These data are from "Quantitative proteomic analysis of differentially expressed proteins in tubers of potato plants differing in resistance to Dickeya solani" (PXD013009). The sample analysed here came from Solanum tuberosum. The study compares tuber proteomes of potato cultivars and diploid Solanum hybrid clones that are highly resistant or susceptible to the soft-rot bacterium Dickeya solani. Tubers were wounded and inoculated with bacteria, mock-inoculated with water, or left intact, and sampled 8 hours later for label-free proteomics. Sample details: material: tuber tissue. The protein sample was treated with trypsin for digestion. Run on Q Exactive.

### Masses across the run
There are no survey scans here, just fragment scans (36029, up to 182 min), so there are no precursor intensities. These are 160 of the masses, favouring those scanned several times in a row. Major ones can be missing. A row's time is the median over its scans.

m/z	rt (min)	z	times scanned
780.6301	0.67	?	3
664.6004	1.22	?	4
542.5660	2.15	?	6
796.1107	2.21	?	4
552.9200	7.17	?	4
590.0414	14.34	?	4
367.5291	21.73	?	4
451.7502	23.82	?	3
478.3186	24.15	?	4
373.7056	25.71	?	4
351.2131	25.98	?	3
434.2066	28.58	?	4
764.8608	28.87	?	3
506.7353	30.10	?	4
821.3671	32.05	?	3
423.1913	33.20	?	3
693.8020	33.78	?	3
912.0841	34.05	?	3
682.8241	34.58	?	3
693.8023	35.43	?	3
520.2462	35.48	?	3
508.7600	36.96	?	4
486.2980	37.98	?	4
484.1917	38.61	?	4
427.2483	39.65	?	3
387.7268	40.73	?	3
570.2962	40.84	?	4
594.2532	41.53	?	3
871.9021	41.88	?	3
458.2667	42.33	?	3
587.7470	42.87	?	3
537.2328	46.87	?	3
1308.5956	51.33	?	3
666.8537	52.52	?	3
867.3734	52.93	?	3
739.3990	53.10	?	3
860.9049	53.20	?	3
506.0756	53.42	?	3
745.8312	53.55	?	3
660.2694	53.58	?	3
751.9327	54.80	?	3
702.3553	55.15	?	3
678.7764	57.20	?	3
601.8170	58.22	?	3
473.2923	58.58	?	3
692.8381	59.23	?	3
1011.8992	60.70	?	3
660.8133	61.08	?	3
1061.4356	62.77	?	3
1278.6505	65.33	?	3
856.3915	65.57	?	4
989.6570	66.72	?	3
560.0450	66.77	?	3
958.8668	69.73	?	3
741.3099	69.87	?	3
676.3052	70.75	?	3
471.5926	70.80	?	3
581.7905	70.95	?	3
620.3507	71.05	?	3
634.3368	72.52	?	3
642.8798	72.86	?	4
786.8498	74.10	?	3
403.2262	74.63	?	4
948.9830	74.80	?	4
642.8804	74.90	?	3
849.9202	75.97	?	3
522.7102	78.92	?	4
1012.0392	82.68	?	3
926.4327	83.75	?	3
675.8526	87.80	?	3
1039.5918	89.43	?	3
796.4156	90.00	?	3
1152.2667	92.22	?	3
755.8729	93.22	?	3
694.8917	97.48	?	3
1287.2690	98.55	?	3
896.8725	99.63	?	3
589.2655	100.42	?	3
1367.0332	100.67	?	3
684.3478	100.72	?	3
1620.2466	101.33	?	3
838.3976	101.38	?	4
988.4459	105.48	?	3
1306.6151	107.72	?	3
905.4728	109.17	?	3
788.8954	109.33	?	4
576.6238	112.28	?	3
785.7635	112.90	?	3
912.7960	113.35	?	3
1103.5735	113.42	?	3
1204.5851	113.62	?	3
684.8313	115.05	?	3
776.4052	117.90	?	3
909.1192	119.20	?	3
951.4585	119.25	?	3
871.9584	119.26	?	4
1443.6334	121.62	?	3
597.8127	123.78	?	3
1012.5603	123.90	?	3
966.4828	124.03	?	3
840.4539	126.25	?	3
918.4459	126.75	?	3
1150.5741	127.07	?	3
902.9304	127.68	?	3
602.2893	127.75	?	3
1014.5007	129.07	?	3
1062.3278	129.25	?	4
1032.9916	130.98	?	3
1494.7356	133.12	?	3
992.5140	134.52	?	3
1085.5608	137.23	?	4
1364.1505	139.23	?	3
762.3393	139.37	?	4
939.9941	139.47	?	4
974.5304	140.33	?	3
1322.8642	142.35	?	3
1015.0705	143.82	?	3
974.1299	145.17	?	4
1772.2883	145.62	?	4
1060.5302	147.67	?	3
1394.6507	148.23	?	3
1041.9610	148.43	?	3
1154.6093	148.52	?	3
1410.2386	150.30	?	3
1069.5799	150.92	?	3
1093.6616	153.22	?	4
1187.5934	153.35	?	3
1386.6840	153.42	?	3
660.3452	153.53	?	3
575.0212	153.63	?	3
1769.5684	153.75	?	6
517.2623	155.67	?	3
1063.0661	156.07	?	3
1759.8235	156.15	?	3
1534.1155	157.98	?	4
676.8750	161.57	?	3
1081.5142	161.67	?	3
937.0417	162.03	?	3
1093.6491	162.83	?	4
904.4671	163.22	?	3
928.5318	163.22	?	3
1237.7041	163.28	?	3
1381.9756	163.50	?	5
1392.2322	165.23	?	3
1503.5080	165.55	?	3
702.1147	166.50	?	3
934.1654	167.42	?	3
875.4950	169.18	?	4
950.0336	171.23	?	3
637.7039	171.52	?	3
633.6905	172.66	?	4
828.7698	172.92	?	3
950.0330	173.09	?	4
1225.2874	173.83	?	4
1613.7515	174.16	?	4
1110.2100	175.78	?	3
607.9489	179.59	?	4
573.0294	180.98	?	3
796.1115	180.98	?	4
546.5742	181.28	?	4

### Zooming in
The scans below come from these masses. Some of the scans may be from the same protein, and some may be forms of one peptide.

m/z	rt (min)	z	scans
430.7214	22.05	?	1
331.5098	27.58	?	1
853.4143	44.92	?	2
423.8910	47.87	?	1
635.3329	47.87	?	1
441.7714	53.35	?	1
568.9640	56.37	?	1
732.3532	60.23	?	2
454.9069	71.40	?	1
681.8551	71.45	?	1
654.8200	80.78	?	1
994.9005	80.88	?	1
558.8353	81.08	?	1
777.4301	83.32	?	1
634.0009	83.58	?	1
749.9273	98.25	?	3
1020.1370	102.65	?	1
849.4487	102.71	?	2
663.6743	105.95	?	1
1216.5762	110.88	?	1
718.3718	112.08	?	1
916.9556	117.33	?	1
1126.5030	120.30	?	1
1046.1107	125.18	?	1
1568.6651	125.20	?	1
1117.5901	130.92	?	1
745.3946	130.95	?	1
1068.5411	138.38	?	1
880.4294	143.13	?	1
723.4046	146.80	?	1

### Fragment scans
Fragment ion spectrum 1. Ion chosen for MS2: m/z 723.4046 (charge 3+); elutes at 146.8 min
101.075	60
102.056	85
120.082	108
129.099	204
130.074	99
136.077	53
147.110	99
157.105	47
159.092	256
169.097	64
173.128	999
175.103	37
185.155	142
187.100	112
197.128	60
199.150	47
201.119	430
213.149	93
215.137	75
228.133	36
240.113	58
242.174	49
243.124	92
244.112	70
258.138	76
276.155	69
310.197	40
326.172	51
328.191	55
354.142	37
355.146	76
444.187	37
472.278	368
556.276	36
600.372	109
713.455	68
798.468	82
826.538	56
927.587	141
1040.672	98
Proposed peptides:
- SLEGWAEQNLLTLLKPVEK 0.99
Protein: Acyl-[acyl-carrier-protein] desaturase (KY290_028082, A0ABQ7UGU2)
Peak assignments: 102.06 imm E, 159.09 imm W, 173.13 a(2), 197.13 internal PV, 215.14 internal LT, 228.13 internal NL, 276.16 y(2), 326.17 internal PVE, 444.19 internal EGWA, 472.28 y(4), 600.37 y(5), 713.46 y(6), 798.47 y(14)^2, 826.54 y(7), 927.59 y(8), 1040.67 y(9)

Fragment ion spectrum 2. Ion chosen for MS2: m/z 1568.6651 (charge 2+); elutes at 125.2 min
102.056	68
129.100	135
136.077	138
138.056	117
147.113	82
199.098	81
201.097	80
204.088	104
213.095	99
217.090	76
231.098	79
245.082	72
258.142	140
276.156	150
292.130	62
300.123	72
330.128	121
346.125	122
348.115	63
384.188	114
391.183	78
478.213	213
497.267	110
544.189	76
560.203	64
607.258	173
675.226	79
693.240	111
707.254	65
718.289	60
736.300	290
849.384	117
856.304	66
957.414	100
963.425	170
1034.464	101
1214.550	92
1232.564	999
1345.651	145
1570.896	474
Proposed peptides:
- MSETEDYQTDIC[Methylthio]SELLPTANIEESDEK 0.99
Protein: 1,4-alpha-glucan branching enzyme (sbeI, O04864)
Peak assignments: 102.06 imm E, 136.08 imm Y, 147.11 y(1), 231.10 internal ET, 258.14 y(2)-H2O, 276.16 y(2), 292.13 internal YQ, 346.13 internal TED, 384.19 internal PTAN, 391.18 y(3), 478.21 y(4), 560.20 b(5)-H2O, 607.26 y(5), 675.23 b(6)-H2O, 693.24 b(6), 718.29 y(6)-H2O, 736.30 y(6), 849.38 y(7), 856.30 b(7), 963.43 y(8), 1034.46 y(9), 1214.55 y(11)-H2O, 1232.56 y(11), 1345.65 y(12)

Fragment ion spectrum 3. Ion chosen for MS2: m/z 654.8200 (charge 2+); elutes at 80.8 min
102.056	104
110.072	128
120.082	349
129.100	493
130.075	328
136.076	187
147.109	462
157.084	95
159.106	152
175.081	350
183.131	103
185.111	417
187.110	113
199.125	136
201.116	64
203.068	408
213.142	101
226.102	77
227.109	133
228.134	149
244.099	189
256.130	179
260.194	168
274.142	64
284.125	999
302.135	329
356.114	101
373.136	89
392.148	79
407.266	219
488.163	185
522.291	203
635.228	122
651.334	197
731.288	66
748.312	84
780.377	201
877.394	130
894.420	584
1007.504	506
Proposed peptides:
- DSVLNEEDFIK 0.99
Protein: Lysine--tRNA ligase (LOC102596211, M1CK13)
Peak assignments: 102.06 imm E, 120.08 imm F, 187.11 internal SV, 203.07 b(2), 228.13 internal LN, 260.19 y(2), 274.14 a(3), 284.13 b(3)-H2O, 302.14 b(3), 373.14 internal NEE, 392.15 internal EDF, 407.27 y(3), 488.16 internal NEED, 522.29 y(4), 651.33 y(5), 780.38 y(6), 877.39 y(7)-NH3, 894.42 y(7), 1007.50 y(8)

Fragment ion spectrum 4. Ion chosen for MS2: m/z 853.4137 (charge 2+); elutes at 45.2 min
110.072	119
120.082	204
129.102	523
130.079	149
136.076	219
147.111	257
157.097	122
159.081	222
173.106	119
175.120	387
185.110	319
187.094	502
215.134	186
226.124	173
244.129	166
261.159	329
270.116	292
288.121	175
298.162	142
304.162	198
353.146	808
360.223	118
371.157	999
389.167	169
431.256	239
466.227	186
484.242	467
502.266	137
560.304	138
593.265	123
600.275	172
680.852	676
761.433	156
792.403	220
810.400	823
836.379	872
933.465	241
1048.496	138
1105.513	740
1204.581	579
Proposed peptides:
- DATTIVGDGSTQEAVNK 0.99
Protein: RuBisCO large subunit-binding protein subunit beta, chloroplastic (KY290_003807, A0ABQ7WTX0)
Peak assignments: 129.10 y(1)-H2O, 147.11 y(1), 244.13 y(2)-NH3, 261.16 y(2), 288.12 b(3), 360.22 y(3), 371.16 b(4)-H2O, 389.17 b(4), 431.26 y(4), 484.24 b(5)-H2O, 560.30 y(5), 933.47 y(9), 1048.50 y(10), 1105.51 y(11), 1204.58 y(12)

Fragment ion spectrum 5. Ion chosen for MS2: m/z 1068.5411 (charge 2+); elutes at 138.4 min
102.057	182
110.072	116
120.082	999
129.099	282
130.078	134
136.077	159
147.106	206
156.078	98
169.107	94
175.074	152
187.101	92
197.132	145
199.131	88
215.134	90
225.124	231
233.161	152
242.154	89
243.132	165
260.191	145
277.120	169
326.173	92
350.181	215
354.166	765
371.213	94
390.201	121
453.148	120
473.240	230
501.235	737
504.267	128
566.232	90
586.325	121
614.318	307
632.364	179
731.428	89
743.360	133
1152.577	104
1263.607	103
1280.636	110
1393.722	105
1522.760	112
Proposed peptides:
- [Gln->pyro-Glu]-QLEFIEIQEEYVKDELK 0.99
Protein: 26S proteasome regulatory subunit 6B homolog (P54778)
Peak assignments: 120.08 imm F, 136.08 imm Y, 225.12 b(2), 243.13 internal LE, 277.12 internal EF, 326.17 a(3), 354.17 b(3), 390.20 internal LEF, 473.24 a(4), 501.24 b(4), 504.27 y(4), 586.33 a(5), 614.32 b(5), 632.36 y(5), 731.43 y(6), 743.36 b(6), 1152.58 y(9), 1263.61 y(10)-NH3, 1280.64 y(10), 1393.72 y(11), 1522.76 y(12)

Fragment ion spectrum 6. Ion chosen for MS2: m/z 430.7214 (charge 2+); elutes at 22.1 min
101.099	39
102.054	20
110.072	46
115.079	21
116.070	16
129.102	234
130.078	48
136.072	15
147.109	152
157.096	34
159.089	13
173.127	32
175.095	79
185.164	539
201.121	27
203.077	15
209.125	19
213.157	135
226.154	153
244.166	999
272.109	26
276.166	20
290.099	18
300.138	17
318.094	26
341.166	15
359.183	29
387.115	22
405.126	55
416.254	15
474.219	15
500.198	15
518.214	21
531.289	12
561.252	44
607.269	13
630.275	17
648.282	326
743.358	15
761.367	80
Proposed peptides:
- VLSSDDPK 0.99
Protein: RuBisCO large subunit-binding protein subunit beta, chloroplastic (KY290_003807, A0ABQ7WTX0)
Peak assignments: 129.10 y(1)-H2O, 173.13 internal LS-CO, 185.16 a(2), 201.12 internal LS, 213.16 b(2), 226.15 y(2)-H2O, 244.17 y(2), 290.10 internal SSD, 318.09 internal SDD, 405.13 internal SSDD, 474.22 y(4), 561.25 y(5), 630.28 y(6)-H2O, 648.28 y(6), 743.36 y(7)-H2O, 761.37 y(7)

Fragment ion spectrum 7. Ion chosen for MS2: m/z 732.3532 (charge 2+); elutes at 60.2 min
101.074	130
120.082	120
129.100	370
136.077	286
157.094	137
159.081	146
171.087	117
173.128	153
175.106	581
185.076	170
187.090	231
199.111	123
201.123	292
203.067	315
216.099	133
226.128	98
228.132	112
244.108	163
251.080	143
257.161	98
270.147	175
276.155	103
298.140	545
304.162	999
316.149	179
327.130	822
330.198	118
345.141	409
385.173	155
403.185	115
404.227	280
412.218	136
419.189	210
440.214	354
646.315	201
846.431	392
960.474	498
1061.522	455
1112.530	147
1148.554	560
Proposed peptides:
- DSLSTNISNIDER 0.99
Protein: 1,4-alpha-glucan branching enzyme (sbeI, O04864)
Peak assignments: 173.13 internal SL-CO, 201.12 internal SL, 203.07 b(2), 216.10 internal TN, 228.13 internal NI, 298.14 b(3)-H2O, 304.16 y(2), 316.15 b(3), 385.17 b(4)-H2O, 403.19 b(4), 419.19 y(3), 646.32 y(5), 846.43 y(7), 960.47 y(8), 1061.52 y(9), 1148.55 y(10)

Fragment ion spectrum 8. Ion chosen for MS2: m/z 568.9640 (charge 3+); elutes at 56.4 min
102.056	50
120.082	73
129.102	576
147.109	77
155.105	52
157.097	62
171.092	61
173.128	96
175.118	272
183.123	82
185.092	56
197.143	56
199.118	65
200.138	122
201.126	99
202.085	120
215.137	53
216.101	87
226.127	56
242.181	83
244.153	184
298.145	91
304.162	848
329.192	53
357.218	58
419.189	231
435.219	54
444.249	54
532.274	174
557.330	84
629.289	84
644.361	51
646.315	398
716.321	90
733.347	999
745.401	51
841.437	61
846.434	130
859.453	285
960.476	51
Relative to scan 7, this peptide measures about 241.18 Da heavier. The peaks in common include scan 7's y(2), y(3), y(5), y(7) and y(8). Shifted by that mass: that scan's b(2) to 444.25 (b(4) here), b(3) to 557.33 (b(5) here), b(4) to 644.36 (b(6) here).
Proposed peptides:
- LKDSLSTNISNIDER 0.98
Protein: 1,4-alpha-glucan branching enzyme (sbeI, O04864)
Peak assignments: 102.06 imm E, 175.12 y(1), 304.16 y(2), 357.22 b(3), 419.19 y(3), 444.25 b(4), 532.27 y(4), 557.33 b(5), 629.29 y(5)-NH3, 644.36 b(6), 646.32 y(5), 716.32 y(6)-NH3, 733.35 y(6), 841.44 b(8)-H2O, 846.43 y(7), 859.45 b(8), 960.48 y(8)

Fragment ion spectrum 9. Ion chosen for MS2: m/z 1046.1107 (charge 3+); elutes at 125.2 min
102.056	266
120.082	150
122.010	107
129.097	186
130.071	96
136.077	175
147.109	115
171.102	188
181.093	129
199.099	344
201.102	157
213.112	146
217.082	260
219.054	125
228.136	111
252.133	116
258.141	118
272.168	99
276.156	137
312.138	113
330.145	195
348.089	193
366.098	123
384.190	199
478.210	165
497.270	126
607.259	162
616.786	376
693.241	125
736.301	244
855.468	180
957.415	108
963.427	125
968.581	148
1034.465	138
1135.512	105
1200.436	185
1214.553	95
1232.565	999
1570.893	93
Same neutral mass as scan 2, at another charge and at about the same time. Shared peaks include that scan's b(6), y(2), y(4), y(5), y(6), y(8), y(9) and y(11).
Proposed peptides:
- MSETEDYQTDIC[Methylthio]SELLPTANIEESDEK 0.90
Protein: 1,4-alpha-glucan branching enzyme (sbeI, O04864)
Peak assignments: 102.06 imm E, 136.08 imm Y, 217.08 internal SE, 228.14 internal NI, 276.16 y(2), 384.19 internal PTAN, 478.21 y(4), 497.27 internal PTANI, 607.26 y(5), 616.79 y(11)^2, 693.24 b(6), 736.30 y(6), 963.43 y(8), 1034.47 y(9), 1135.51 y(10), 1200.44 b(10), 1214.55 y(11)-H2O, 1232.57 y(11)

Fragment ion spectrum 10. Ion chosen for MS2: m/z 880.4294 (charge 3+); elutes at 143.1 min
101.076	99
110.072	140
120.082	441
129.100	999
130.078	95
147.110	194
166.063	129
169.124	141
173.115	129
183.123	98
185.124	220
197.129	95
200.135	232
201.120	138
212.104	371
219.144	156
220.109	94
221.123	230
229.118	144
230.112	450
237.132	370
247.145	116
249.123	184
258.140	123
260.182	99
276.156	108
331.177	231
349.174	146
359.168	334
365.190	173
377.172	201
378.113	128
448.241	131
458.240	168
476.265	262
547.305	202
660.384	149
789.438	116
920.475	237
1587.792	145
Proposed peptides:
- GATFVIDC[Methylthio]AKPVEDNIMEIASLEK 0.90
Protein: Large ribosomal subunit protein eL22 (KY290_002638, A0ABQ7WQM3)
Peak assignments: 120.08 imm F, 129.10 y(1)-H2O, 147.11 y(1), 197.13 internal PV, 201.12 internal SL, 212.10 b(3)-H2O, 229.12 internal ID, 230.11 b(3), 247.15 internal FV, 249.12 internal TF, 258.14 y(2)-H2O, 276.16 y(2), 359.17 b(4)-H2O, 378.11 internal IDC[Methylthio], 458.24 b(5)-H2O, 476.27 y(4), 547.31 y(5), 660.38 y(6), 789.44 y(7), 920.48 y(8), 1587.79 y(14)

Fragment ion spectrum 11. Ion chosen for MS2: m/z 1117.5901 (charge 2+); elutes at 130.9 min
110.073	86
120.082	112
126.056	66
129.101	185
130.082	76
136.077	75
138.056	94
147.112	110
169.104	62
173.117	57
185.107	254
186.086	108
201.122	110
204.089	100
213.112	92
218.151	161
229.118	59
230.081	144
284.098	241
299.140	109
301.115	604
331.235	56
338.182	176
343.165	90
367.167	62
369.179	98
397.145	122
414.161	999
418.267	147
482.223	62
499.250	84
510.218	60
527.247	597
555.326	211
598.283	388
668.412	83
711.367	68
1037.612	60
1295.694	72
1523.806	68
Proposed peptides:
- [Acetyl]-AANDLALDLEELQQLHSIAK 0.99
Protein: Calcyclin-binding protein (KY290_033512, A0ABQ7U0I6)
Peak assignments: 110.07 imm H, 129.10 y(1)-H2O, 147.11 y(1), 186.09 internal AN, 201.12 y(2)-NH3, 218.15 y(2), 229.12 internal DL, 301.12 internal AND, 331.24 y(3), 338.18 internal LHS, 343.17 internal NDL, 414.16 b(4), 418.27 y(4), 499.25 a(5), 510.22 b(5)-NH3, 527.25 b(5), 555.33 y(5), 598.28 b(6), 668.41 y(6), 711.37 b(7), 1037.61 y(9), 1295.69 y(11), 1523.81 y(13)

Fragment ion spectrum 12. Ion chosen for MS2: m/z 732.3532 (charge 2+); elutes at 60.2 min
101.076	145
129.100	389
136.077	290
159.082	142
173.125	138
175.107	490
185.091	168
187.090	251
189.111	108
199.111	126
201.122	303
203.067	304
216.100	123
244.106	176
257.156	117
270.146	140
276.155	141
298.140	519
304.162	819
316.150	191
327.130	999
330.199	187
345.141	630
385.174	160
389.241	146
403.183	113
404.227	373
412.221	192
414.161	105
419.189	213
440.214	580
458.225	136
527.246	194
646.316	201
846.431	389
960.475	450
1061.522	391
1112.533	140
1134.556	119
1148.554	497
Same precursor as scan 7 and at about the same time. Recurring here: scan 7's b(4), y(2), y(3), y(5), y(7), y(8), y(9) and y(10).
Proposed peptides:
- DSLSTNISNIDER 0.99
Protein: 1,4-alpha-glucan branching enzyme (sbeI, O04864)
Peak assignments: 203.07 b(2), 298.14 b(3)-H2O, 304.16 y(2), 316.15 b(3), 385.17 b(4)-H2O, 403.18 b(4), 419.19 y(3), 646.32 y(5), 846.43 y(7), 960.48 y(8), 1061.52 y(9), 1148.55 y(10)

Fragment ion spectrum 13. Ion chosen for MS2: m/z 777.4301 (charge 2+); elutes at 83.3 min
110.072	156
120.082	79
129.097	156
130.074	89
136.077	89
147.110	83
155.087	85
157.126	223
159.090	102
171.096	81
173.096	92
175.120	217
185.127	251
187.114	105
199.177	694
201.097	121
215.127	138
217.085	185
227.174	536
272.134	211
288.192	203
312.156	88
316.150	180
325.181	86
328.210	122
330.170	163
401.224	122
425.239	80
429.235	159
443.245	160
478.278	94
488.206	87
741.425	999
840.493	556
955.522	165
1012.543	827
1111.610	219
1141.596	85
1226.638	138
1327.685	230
Proposed peptides:
- ILTDVGDVPVQELR 0.99
Protein: Arginase (KY290_026341, A0ABQ7UW63)
Peak assignments: 175.12 y(1), 227.17 b(2), 312.16 internal DVP, 316.15 internal TDV, 425.24 b(4)-H2O, 429.24 internal LTDV, 741.43 y(6), 840.49 y(7), 955.52 y(8), 1012.54 y(9), 1111.61 y(10), 1226.64 y(11), 1327.69 y(12)

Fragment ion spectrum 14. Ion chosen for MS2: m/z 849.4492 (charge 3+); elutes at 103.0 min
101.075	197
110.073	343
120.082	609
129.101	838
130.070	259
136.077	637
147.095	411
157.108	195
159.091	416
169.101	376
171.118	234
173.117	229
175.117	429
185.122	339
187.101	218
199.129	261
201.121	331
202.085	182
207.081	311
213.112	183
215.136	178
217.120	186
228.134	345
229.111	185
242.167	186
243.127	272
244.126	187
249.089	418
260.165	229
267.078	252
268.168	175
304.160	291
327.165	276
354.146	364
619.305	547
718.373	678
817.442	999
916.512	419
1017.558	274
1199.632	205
Proposed peptides:
- LKDSLSTNISNIDQTVVVSVEER 0.90
Protein: 1,4-alpha-glucan branching enzyme (sbeI, O04864)
Peak assignments: 157.11 y(1)-H2O, 175.12 y(1), 304.16 y(2), 619.31 y(5), 718.37 y(6), 817.44 y(7), 916.51 y(8), 1017.56 y(9)

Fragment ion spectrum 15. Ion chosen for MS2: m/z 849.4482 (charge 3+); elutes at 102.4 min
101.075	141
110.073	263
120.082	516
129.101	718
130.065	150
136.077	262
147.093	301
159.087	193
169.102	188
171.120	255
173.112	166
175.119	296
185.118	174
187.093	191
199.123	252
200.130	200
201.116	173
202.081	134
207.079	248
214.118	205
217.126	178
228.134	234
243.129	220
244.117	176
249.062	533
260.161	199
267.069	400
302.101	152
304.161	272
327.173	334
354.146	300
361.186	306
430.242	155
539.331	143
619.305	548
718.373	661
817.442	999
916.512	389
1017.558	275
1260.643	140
Same precursor as scan 14. Recurring here: scan 14's y(1), y(2), y(5), y(6), y(7), y(8) and y(9).
Proposed peptides:
- LKDSLSTNISNIDQTVVVSVEER 0.90
Protein: 1,4-alpha-glucan branching enzyme (sbeI, O04864)
Peak assignments: 175.12 y(1), 304.16 y(2), 619.31 y(5), 718.37 y(6), 817.44 y(7), 916.51 y(8), 1017.56 y(9), 1260.64 y(11)

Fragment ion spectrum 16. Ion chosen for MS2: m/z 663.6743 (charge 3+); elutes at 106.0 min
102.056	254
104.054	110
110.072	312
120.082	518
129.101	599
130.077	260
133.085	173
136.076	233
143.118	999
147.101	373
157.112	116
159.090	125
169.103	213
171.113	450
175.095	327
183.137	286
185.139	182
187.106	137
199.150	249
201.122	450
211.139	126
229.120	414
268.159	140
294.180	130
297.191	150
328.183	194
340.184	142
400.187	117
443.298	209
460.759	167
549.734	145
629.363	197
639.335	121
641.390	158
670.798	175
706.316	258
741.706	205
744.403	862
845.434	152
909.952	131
Proposed peptides:
- GLESDPIEIDFTPPFRR 0.90
Protein: Lysine--tRNA ligase (LOC102596211, M1CK13)
Peak assignments: 102.06 imm E, 120.08 imm F, 143.12 a(2), 171.11 b(2), 328.18 y(5)-NH3^2, 340.18 internal PIE, 460.76 y(7)^2, 639.34 y(10)^2, 744.40 y(12)^2, 845.43 y(14)^2, 909.95 y(15)^2

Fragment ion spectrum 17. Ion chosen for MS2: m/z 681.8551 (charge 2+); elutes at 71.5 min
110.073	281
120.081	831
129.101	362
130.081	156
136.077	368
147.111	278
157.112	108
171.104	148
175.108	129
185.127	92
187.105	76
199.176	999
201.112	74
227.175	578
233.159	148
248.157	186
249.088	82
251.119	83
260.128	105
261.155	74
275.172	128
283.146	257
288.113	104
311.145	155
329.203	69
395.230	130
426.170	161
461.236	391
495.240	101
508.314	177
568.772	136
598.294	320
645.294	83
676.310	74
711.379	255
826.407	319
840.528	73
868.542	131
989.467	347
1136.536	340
Proposed peptides:
- LLFYDLHGEGAK 0.99
Protein: Lysine--tRNA ligase (LOC102596211, M1CK13)
Peak assignments: 110.07 imm H, 120.08 imm F, 129.10 y(1)-H2O, 136.08 imm Y, 147.11 y(1), 227.18 b(2), 275.17 y(3), 461.24 y(5), 495.24 y(9)^2, 568.77 y(10)^2, 598.29 y(6), 711.38 y(7), 826.41 y(8), 989.47 y(9), 1136.54 y(10)

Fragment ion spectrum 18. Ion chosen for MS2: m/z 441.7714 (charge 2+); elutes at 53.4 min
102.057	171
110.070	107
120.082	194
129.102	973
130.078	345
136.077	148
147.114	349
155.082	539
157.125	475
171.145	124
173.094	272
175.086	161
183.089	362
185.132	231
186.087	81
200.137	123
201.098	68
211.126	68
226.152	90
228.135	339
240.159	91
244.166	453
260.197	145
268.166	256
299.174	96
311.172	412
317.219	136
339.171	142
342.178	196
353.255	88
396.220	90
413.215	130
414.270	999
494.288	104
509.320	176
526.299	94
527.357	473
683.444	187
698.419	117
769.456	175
Proposed peptides:
- IANLNIPK 0.90
Protein: Lysine--tRNA ligase (LOC102596211, M1CK13)
Peak assignments: 129.10 y(1)-H2O, 147.11 y(1), 185.13 b(2), 244.17 y(2), 299.17 b(3), 526.30 b(5), 698.42 y(6), 769.46 y(7)
Likely also present: EAGVLPGIK (2+), giving 260.20 y(2), 317.22 y(3), 414.27 y(4), 527.36 y(5), 683.44 y(7)

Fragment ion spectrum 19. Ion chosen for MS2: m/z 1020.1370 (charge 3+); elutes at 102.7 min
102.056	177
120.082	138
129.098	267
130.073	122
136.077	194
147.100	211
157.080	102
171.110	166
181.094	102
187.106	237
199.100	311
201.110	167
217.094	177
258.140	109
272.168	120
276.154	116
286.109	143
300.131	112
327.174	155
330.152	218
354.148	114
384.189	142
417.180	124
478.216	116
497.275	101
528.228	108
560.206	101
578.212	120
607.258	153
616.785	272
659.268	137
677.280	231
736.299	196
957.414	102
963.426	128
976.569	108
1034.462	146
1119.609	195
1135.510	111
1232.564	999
Proposed peptides:
- MSETEVYQTDISSELLPTANIEESDEK 0.90
Protein: 1,4-alpha-glucan branching enzyme (sbeI, O04864)
Peak assignments: 102.06 imm E, 136.08 imm Y, 276.15 y(2), 384.19 internal PTAN, 478.22 y(4), 497.28 internal PTANI, 560.21 b(5)-H2O, 578.21 b(5), 607.26 y(5), 616.79 y(11)^2, 659.27 b(6)-H2O, 677.28 b(6), 736.30 y(6), 963.43 y(8), 1034.46 y(9), 1135.51 y(10), 1232.56 y(11)

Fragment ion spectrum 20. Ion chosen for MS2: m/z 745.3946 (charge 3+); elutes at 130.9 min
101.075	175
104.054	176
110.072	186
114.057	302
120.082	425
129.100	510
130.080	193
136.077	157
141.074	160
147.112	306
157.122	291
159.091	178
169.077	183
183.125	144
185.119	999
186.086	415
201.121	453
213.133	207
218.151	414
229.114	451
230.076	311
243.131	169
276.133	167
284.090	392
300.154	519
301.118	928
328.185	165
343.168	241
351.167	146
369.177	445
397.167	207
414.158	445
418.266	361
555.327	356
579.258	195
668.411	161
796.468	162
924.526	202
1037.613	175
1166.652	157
Same neutral mass as scan 11, in a different charge state and at about the same time. Recurring here: that scan's b(4), y(1), y(2), y(4), y(5), y(6) and y(9).
Proposed peptides:
- [Acetyl]-AANDLALDLEELQQLHSIAK 0.99
Protein: Calcyclin-binding protein (KY290_033512, A0ABQ7U0I6)
Peak assignments: 110.07 imm H, 114.06 b(1), 147.11 y(1), 201.12 y(2)-NH3, 218.15 y(2), 300.15 internal DLA, 414.16 b(4), 418.27 y(4), 555.33 y(5), 668.41 y(6), 796.47 y(7), 924.53 y(8), 1037.61 y(9), 1166.65 y(10)

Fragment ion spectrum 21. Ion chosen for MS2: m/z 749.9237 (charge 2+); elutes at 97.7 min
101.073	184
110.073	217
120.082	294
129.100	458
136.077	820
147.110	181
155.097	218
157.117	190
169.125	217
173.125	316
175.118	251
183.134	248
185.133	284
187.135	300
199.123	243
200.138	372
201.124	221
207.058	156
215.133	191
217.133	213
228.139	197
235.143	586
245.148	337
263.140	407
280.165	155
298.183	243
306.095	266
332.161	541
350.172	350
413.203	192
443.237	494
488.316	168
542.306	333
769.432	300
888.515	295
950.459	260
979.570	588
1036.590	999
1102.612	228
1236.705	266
Proposed peptides:
- VYSIGPINLVGGPGR 0.99
Protein: Glycosyltransferase (KY290_023902, A0ABQ7UP63)
Peak assignments: 136.08 imm Y, 175.12 y(1), 201.12 internal SI, 235.14 a(2), 263.14 b(2), 332.16 b(3)-H2O, 350.17 b(3), 443.24 y(5), 542.31 y(6), 769.43 y(8), 979.57 y(10), 1036.59 y(11), 1236.71 y(13)

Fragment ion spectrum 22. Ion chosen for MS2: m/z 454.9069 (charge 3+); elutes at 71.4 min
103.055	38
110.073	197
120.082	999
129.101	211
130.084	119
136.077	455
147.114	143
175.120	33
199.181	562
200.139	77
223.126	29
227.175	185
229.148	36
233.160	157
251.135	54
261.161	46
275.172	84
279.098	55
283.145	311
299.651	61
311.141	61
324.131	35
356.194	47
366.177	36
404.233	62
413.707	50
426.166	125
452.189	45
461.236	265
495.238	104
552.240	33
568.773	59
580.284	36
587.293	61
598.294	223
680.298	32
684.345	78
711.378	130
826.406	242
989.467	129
The same neutral mass as scan 17, in a different charge state and at about the same time. The peaks in common include scan 17's y(3), y(5), y(6), y(7), y(8), y(9), y(9)^2 and y(10)^2.
Proposed peptides:
- LLFYDLHGEGAK 0.99
Protein: Lysine--tRNA ligase (LOC102596211, M1CK13)
Peak assignments: 110.07 imm H, 120.08 imm F, 129.10 y(1)-H2O, 136.08 imm Y, 147.11 y(1), 199.18 a(2), 200.14 y(2)-H2O, 227.18 b(2), 261.16 internal LF, 275.17 y(3), 279.10 internal YD, 283.15 internal FY-CO, 299.65 y(6)^2, 311.14 internal FY, 324.13 internal HGE, 356.19 y(7)^2, 366.18 internal DLH, 413.71 y(8)^2, 426.17 internal FYD, 461.24 y(5), 495.24 y(9)^2, 568.77 y(10)^2, 580.28 y(6)-H2O, 598.29 y(6), 711.38 y(7), 826.41 y(8), 989.47 y(9)

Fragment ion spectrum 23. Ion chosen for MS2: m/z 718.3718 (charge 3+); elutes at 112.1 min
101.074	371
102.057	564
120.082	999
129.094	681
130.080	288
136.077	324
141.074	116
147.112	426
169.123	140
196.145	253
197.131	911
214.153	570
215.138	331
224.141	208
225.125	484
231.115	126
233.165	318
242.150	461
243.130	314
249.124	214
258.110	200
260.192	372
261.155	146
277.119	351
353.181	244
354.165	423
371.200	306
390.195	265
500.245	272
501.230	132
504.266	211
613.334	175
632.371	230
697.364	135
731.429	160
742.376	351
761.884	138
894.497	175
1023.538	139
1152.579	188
Compared with scan 5, the neutral mass is about 17.03 Da heavier. Recurring here: scan 5's y(4), y(6) and y(9). Shifted by that mass: scan 5's b(2) to 242.15.
Proposed peptides:
- QLEFIEIQEEYVKDELK 0.99
Protein: 26S proteasome regulatory subunit 6B homolog (P54778)
Peak assignments: 120.08 imm F, 136.08 imm Y, 147.11 y(1), 214.15 a(2), 224.14 b(2)-H2O, 225.13 b(2)-NH3, 242.15 b(2), 249.12 internal EF-CO, 258.11 internal QE, 277.12 internal EF, 353.18 b(3)-H2O, 354.17 b(3)-NH3, 500.25 b(4)-H2O, 501.23 b(4)-NH3, 504.27 y(4), 613.33 b(5)-H2O, 697.36 y(11)^2, 731.43 y(6), 742.38 b(6)-H2O, 761.88 y(12)^2, 894.50 y(7), 1023.54 y(8), 1152.58 y(9)

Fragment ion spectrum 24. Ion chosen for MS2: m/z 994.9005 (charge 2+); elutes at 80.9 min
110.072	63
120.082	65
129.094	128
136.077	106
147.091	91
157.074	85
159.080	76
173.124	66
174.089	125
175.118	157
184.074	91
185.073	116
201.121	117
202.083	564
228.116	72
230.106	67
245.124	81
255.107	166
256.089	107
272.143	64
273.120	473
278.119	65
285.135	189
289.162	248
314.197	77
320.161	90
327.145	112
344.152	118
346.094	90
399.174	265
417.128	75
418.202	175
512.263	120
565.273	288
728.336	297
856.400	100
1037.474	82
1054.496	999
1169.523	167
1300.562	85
Proposed peptides:
- NSAADDDMDPTQYFENR 0.99
Protein: Lysine--tRNA ligase (LOC102596211, M1CK13)
Peak assignments: 120.08 imm F, 136.08 imm Y, 174.09 a(2), 175.12 y(1), 184.07 b(2)-H2O, 202.08 b(2), 245.12 a(3), 255.11 b(3)-H2O, 273.12 b(3), 289.16 y(2), 344.15 b(4), 417.13 internal ADDD, 418.20 y(3), 565.27 y(4), 728.34 y(5), 856.40 y(6), 1037.47 y(8)-NH3, 1054.50 y(8), 1169.52 y(9), 1300.56 y(10)

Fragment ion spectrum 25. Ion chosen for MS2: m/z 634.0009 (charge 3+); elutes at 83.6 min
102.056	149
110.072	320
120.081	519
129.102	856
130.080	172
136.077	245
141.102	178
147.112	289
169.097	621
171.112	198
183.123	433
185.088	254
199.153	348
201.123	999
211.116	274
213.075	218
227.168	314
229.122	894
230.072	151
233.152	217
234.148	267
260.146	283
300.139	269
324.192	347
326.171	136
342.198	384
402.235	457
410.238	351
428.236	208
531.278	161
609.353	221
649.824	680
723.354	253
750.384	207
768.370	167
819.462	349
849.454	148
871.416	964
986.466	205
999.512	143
Proposed peptides:
- EVLLFPAMKPQDEPASK 0.99
Protein: Lysine--tRNA ligase (LOC102596211, M1CK13)
Peak assignments: 102.06 a(1), 120.08 imm F, 129.10 y(1)-H2O, 141.10 internal PA-CO, 147.11 y(1), 169.10 internal PA, 201.12 a(2), 229.12 b(2), 234.15 y(2), 300.14 internal PAM, 324.19 b(3)-H2O, 342.20 b(3), 402.24 y(4), 428.24 internal PAMK, 531.28 y(5), 649.82 y(12)^2, 723.35 y(13)^2, 871.42 y(8), 999.51 y(9)

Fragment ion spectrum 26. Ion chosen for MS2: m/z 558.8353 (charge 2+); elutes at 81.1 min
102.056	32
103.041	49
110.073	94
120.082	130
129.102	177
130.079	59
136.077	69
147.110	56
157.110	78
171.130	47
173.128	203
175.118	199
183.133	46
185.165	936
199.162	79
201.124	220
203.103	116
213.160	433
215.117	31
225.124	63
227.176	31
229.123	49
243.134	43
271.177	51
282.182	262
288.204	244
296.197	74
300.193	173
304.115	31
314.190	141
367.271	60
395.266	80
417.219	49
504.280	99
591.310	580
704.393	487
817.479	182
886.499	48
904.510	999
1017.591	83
Proposed peptides:
- VLSLISSEIR 0.99
Protein: Calcyclin-binding protein (KY290_033512, A0ABQ7U0I6)
Peak assignments: 102.06 imm E, 157.11 y(1)-H2O, 173.13 internal LS-CO, 175.12 y(1), 185.17 a(2), 201.12 internal LS, 213.16 b(2), 225.12 internal EI-H2O, 227.18 internal LI, 243.13 internal EI, 271.18 y(2)-NH3, 282.18 b(3)-H2O, 288.20 y(2), 300.19 b(3), 304.12 internal SSE, 395.27 b(4)-H2O, 504.28 y(4), 591.31 y(5), 704.39 y(6), 817.48 y(7), 886.50 y(8)-H2O, 904.51 y(8), 1017.59 y(9)

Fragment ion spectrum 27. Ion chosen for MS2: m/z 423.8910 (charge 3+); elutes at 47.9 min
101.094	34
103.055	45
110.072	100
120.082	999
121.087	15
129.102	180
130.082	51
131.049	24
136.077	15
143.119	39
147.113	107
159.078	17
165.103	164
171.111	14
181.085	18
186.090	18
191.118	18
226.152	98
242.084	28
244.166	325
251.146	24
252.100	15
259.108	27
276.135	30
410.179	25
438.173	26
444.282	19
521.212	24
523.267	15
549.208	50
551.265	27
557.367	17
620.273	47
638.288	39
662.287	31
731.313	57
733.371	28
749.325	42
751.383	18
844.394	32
Proposed peptides:
- FQGENHLSIPK 0.99
Protein: Lysine--tRNA ligase (LOC102596211, M1CK13)
Peak assignments: 110.07 imm H, 120.08 imm F, 121.09 imm F 13C, 129.10 y(1)-H2O, 147.11 y(1), 244.17 y(2), 259.11 b(2)-NH3, 276.14 b(2), 438.17 internal GENH, 444.28 y(4), 557.37 y(5)

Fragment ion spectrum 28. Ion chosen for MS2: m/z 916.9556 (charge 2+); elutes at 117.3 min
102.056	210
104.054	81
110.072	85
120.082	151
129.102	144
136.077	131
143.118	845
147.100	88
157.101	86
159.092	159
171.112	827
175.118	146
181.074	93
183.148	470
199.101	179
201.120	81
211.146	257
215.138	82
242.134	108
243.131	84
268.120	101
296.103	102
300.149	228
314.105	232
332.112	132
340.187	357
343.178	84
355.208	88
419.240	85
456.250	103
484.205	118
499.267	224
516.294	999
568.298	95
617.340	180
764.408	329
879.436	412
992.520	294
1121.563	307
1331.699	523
Proposed peptides:
- GLESDPIEIDFTPPFR 0.99
Protein: Lysine--tRNA ligase (LOC102596211, M1CK13)
Peak assignments: 102.06 imm E, 120.08 imm F, 143.12 a(2), 171.11 b(2), 175.12 y(1), 183.15 internal PI-CO, 211.15 internal PI, 340.19 internal PIE, 419.24 y(3), 484.21 b(5)-H2O, 499.27 y(4)-NH3, 516.29 y(4), 568.30 internal PIEID, 617.34 y(5), 764.41 y(6), 879.44 y(7), 992.52 y(8), 1121.56 y(9), 1331.70 y(11)

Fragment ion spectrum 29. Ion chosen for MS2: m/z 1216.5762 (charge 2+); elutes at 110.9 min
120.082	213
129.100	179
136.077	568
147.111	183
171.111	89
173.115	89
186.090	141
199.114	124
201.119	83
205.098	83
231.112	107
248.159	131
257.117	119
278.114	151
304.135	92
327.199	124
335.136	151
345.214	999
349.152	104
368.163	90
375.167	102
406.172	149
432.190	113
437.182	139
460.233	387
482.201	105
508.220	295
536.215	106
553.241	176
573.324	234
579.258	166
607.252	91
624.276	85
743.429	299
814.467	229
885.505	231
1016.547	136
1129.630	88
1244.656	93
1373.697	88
Proposed peptides:
- FGYNAATGNYEDLMAAGIIDPTK 0.99
Protein: RuBisCO large subunit-binding protein subunit beta, chloroplastic (KY290_003807, A0ABQ7WTX0)
Peak assignments: 120.08 imm F, 136.08 imm Y, 147.11 y(1), 205.10 b(2), 248.16 y(2), 278.11 internal YN, 327.20 y(3)-H2O, 335.14 internal GYN, 345.21 y(3), 349.15 internal YNA, 368.16 b(3), 406.17 internal GYNA, 460.23 y(4), 482.20 b(4), 536.22 b(5)-NH3, 553.24 b(5), 573.32 y(5), 607.25 b(6)-NH3, 624.28 b(6), 743.43 y(7), 814.47 y(8), 885.51 y(9), 1016.55 y(10), 1129.63 y(11), 1244.66 y(12), 1373.70 y(13)

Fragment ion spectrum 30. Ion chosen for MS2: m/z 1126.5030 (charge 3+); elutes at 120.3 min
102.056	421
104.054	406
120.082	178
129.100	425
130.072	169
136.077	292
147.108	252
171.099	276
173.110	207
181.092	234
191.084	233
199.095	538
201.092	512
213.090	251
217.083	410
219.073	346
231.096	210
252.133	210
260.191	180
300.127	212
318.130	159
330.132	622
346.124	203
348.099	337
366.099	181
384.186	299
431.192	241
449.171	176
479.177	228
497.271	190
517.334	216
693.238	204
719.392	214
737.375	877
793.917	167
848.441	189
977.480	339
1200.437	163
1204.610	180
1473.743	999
Relative to scan 2, the neutral mass is about 241.17 Da heavier. The peaks in common include scan 2's b(6). Shifted by that mass: scan 2's y(2) to 517.33 (y(4) here), y(4) to 719.39 (y(6) here), y(5) to 848.44 (y(7) here), y(6) to 977.48 (y(8) here), y(8) to 1204.61 (y(10) here).
Proposed peptides:
- MSETEDYQTDIC[Methylthio]SELLPTANIEESDEKLK 0.90
Protein: 1,4-alpha-glucan branching enzyme (sbeI, O04864)
Peak assignments: 102.06 imm E, 104.05 imm M, 136.08 imm Y, 191.08 a(2), 318.13 internal SET, 346.12 internal TED, 384.19 internal PTAN, 449.17 b(4), 497.27 internal PTANI, 517.33 y(4), 693.24 b(6), 719.39 y(6), 737.38 y(13)^2, 793.92 y(14)^2, 848.44 y(7), 977.48 y(8), 1200.44 b(10), 1204.61 y(10), 1473.74 y(13)

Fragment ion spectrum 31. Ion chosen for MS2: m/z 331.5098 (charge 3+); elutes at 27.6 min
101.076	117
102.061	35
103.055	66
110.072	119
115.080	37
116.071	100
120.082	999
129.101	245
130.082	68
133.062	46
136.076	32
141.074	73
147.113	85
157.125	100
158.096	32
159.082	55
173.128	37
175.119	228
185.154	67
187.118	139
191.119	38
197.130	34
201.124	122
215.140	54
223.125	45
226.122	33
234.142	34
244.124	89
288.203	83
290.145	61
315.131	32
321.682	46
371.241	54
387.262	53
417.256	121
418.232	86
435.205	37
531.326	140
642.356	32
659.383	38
Proposed peptides:
- FADQLKDR 0.98
Protein: Lysine--tRNA ligase (LOC102596211, M1CK13)
Peak assignments: 120.08 imm F, 175.12 y(1), 191.12 a(2), 290.15 y(2), 315.13 internal ADQ, 321.68 y(5)-NH3^2, 531.33 y(4), 642.36 y(5)-NH3, 659.38 y(5)

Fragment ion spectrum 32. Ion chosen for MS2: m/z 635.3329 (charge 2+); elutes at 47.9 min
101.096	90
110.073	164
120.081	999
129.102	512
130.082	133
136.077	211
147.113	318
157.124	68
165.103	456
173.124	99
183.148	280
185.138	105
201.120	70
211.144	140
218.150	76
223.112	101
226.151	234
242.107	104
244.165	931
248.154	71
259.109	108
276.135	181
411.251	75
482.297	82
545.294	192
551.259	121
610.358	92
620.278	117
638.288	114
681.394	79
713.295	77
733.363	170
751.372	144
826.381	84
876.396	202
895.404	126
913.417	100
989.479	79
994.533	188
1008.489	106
Same neutral mass as scan 27, in a different charge state and at about the same time. The peaks in common include scan 27's b(2), y(1) and y(2).
Proposed peptides:
- FQGENHLSIPK 0.99
Protein: Lysine--tRNA ligase (LOC102596211, M1CK13)
Peak assignments: 110.07 imm H, 120.08 imm F, 129.10 y(1)-H2O, 147.11 y(1), 183.15 internal IP-CO, 211.14 internal IP, 244.17 y(2), 259.11 b(2)-NH3, 276.14 b(2), 713.30 b(6), 826.38 b(7), 895.40 b(8)-H2O, 913.42 b(8), 994.53 y(9), 1008.49 b(9)-H2O
Likely also present: LAPLSEDPAETK (2+), giving 482.30 b(5), 545.29 y(5), 876.40 y(8), 989.48 y(9)

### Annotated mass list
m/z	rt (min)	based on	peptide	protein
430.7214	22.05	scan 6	VLSSDDPK	RuBisCO large subunit-binding protein subunit beta, chloroplastic (A0ABQ7WTX0)
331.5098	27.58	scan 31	FADQLKDR	Lysine--tRNA ligase (M1CK13)
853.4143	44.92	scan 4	DATTIVGDGSTQEAVNK	RuBisCO large subunit-binding protein subunit beta, chloroplastic (A0ABQ7WTX0)
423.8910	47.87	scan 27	FQGENHLSIPK	Lysine--tRNA ligase (M1CK13)
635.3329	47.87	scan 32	FQGENHLSIPK	Lysine--tRNA ligase (M1CK13)
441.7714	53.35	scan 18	IANLNIPK	Lysine--tRNA ligase (M1CK13)
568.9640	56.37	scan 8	LKDSLSTNISNIDER	sbeI
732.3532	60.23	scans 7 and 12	DSLSTNISNIDER	sbeI
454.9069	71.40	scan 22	LLFYDLHGEGAK	Lysine--tRNA ligase (M1CK13)
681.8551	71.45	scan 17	LLFYDLHGEGAK	Lysine--tRNA ligase (M1CK13)
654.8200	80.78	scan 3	DSVLNEEDFIK	Lysine--tRNA ligase (M1CK13)
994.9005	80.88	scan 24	NSAADDDMDPTQYFENR	Lysine--tRNA ligase (M1CK13)
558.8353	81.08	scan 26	VLSLISSEIR	Calcyclin-binding protein (A0ABQ7U0I6)
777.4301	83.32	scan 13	ILTDVGDVPVQELR	Arginase (A0ABQ7UW63)
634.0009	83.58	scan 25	EVLLFPAMKPQDEPASK	Lysine--tRNA ligase (M1CK13)
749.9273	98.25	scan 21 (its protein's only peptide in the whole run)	VYSIGPINLVGGPGR	Glycosyltransferase (A0ABQ7UP63) (rests on one peptide)
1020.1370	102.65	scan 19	MSETEVYQTDISSELLPTANIEESDEK	sbeI
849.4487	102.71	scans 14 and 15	LKDSLSTNISNIDQTVVVSVEER	sbeI
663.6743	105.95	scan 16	GLESDPIEIDFTPPFRR	Lysine--tRNA ligase (M1CK13)
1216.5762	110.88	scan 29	FGYNAATGNYEDLMAAGIIDPTK	RuBisCO large subunit-binding protein subunit beta, chloroplastic (A0ABQ7WTX0)
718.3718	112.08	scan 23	QLEFIEIQEEYVKDELK	26S proteasome regulatory subunit 6B homolog (P54778)
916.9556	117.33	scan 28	GLESDPIEIDFTPPFR	Lysine--tRNA ligase (M1CK13)
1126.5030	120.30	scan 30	MSETEDYQTDIC[Methylthio]SELLPTANIEESDEKLK	sbeI
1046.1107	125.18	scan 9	MSETEDYQTDIC[Methylthio]SELLPTANIEESDEK	sbeI
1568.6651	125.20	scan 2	MSETEDYQTDIC[Methylthio]SELLPTANIEESDEK	sbeI
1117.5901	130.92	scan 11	[Acetyl]-AANDLALDLEELQQLHSIAK	Calcyclin-binding protein (A0ABQ7U0I6)
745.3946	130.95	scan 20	[Acetyl]-AANDLALDLEELQQLHSIAK	Calcyclin-binding protein (A0ABQ7U0I6)
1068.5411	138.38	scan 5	[Gln->pyro-Glu]-QLEFIEIQEEYVKDELK	26S proteasome regulatory subunit 6B homolog (P54778)
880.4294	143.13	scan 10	GATFVIDC[Methylthio]AKPVEDNIMEIASLEK	Large ribosomal subunit protein eL22 (A0ABQ7WQM3)
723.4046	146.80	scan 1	SLEGWAEQNLLTLLKPVEK	Acyl-[acyl-carrier-protein] desaturase (A0ABQ7UGU2)

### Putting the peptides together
- Scans 2, 7, 8, 9, 12, 14, 15, 19 and 30: 6 peptides of 1,4-alpha-glucan branching enzyme (sbeI, O04864). These scans cover residues 707-798 of its 830 residues.
- Scans 3, 16, 17, 18, 22, 24, 25, 27, 28, 31 and 32: 9 peptides of Lysine--tRNA ligase (LOC102596211, M1CK13). These scans cover residues 26-42, 61-71, 105-116, 125-135, 364-380, 390-397, 497-504 and 551-567 of its 599 residues.
- Scans 4, 6 and 29: 3 peptides of RuBisCO large subunit-binding protein subunit beta, chloroplastic (KY290_003807, A0ABQ7WTX0). These scans cover residues 381-397 and 524-554 of its 599 residues.
- Scans 11, 20 and 26: 2 peptides of Calcyclin-binding protein (KY290_033512, A0ABQ7U0I6). These scans cover residues 2-21 and 25-34 of its 219 residues.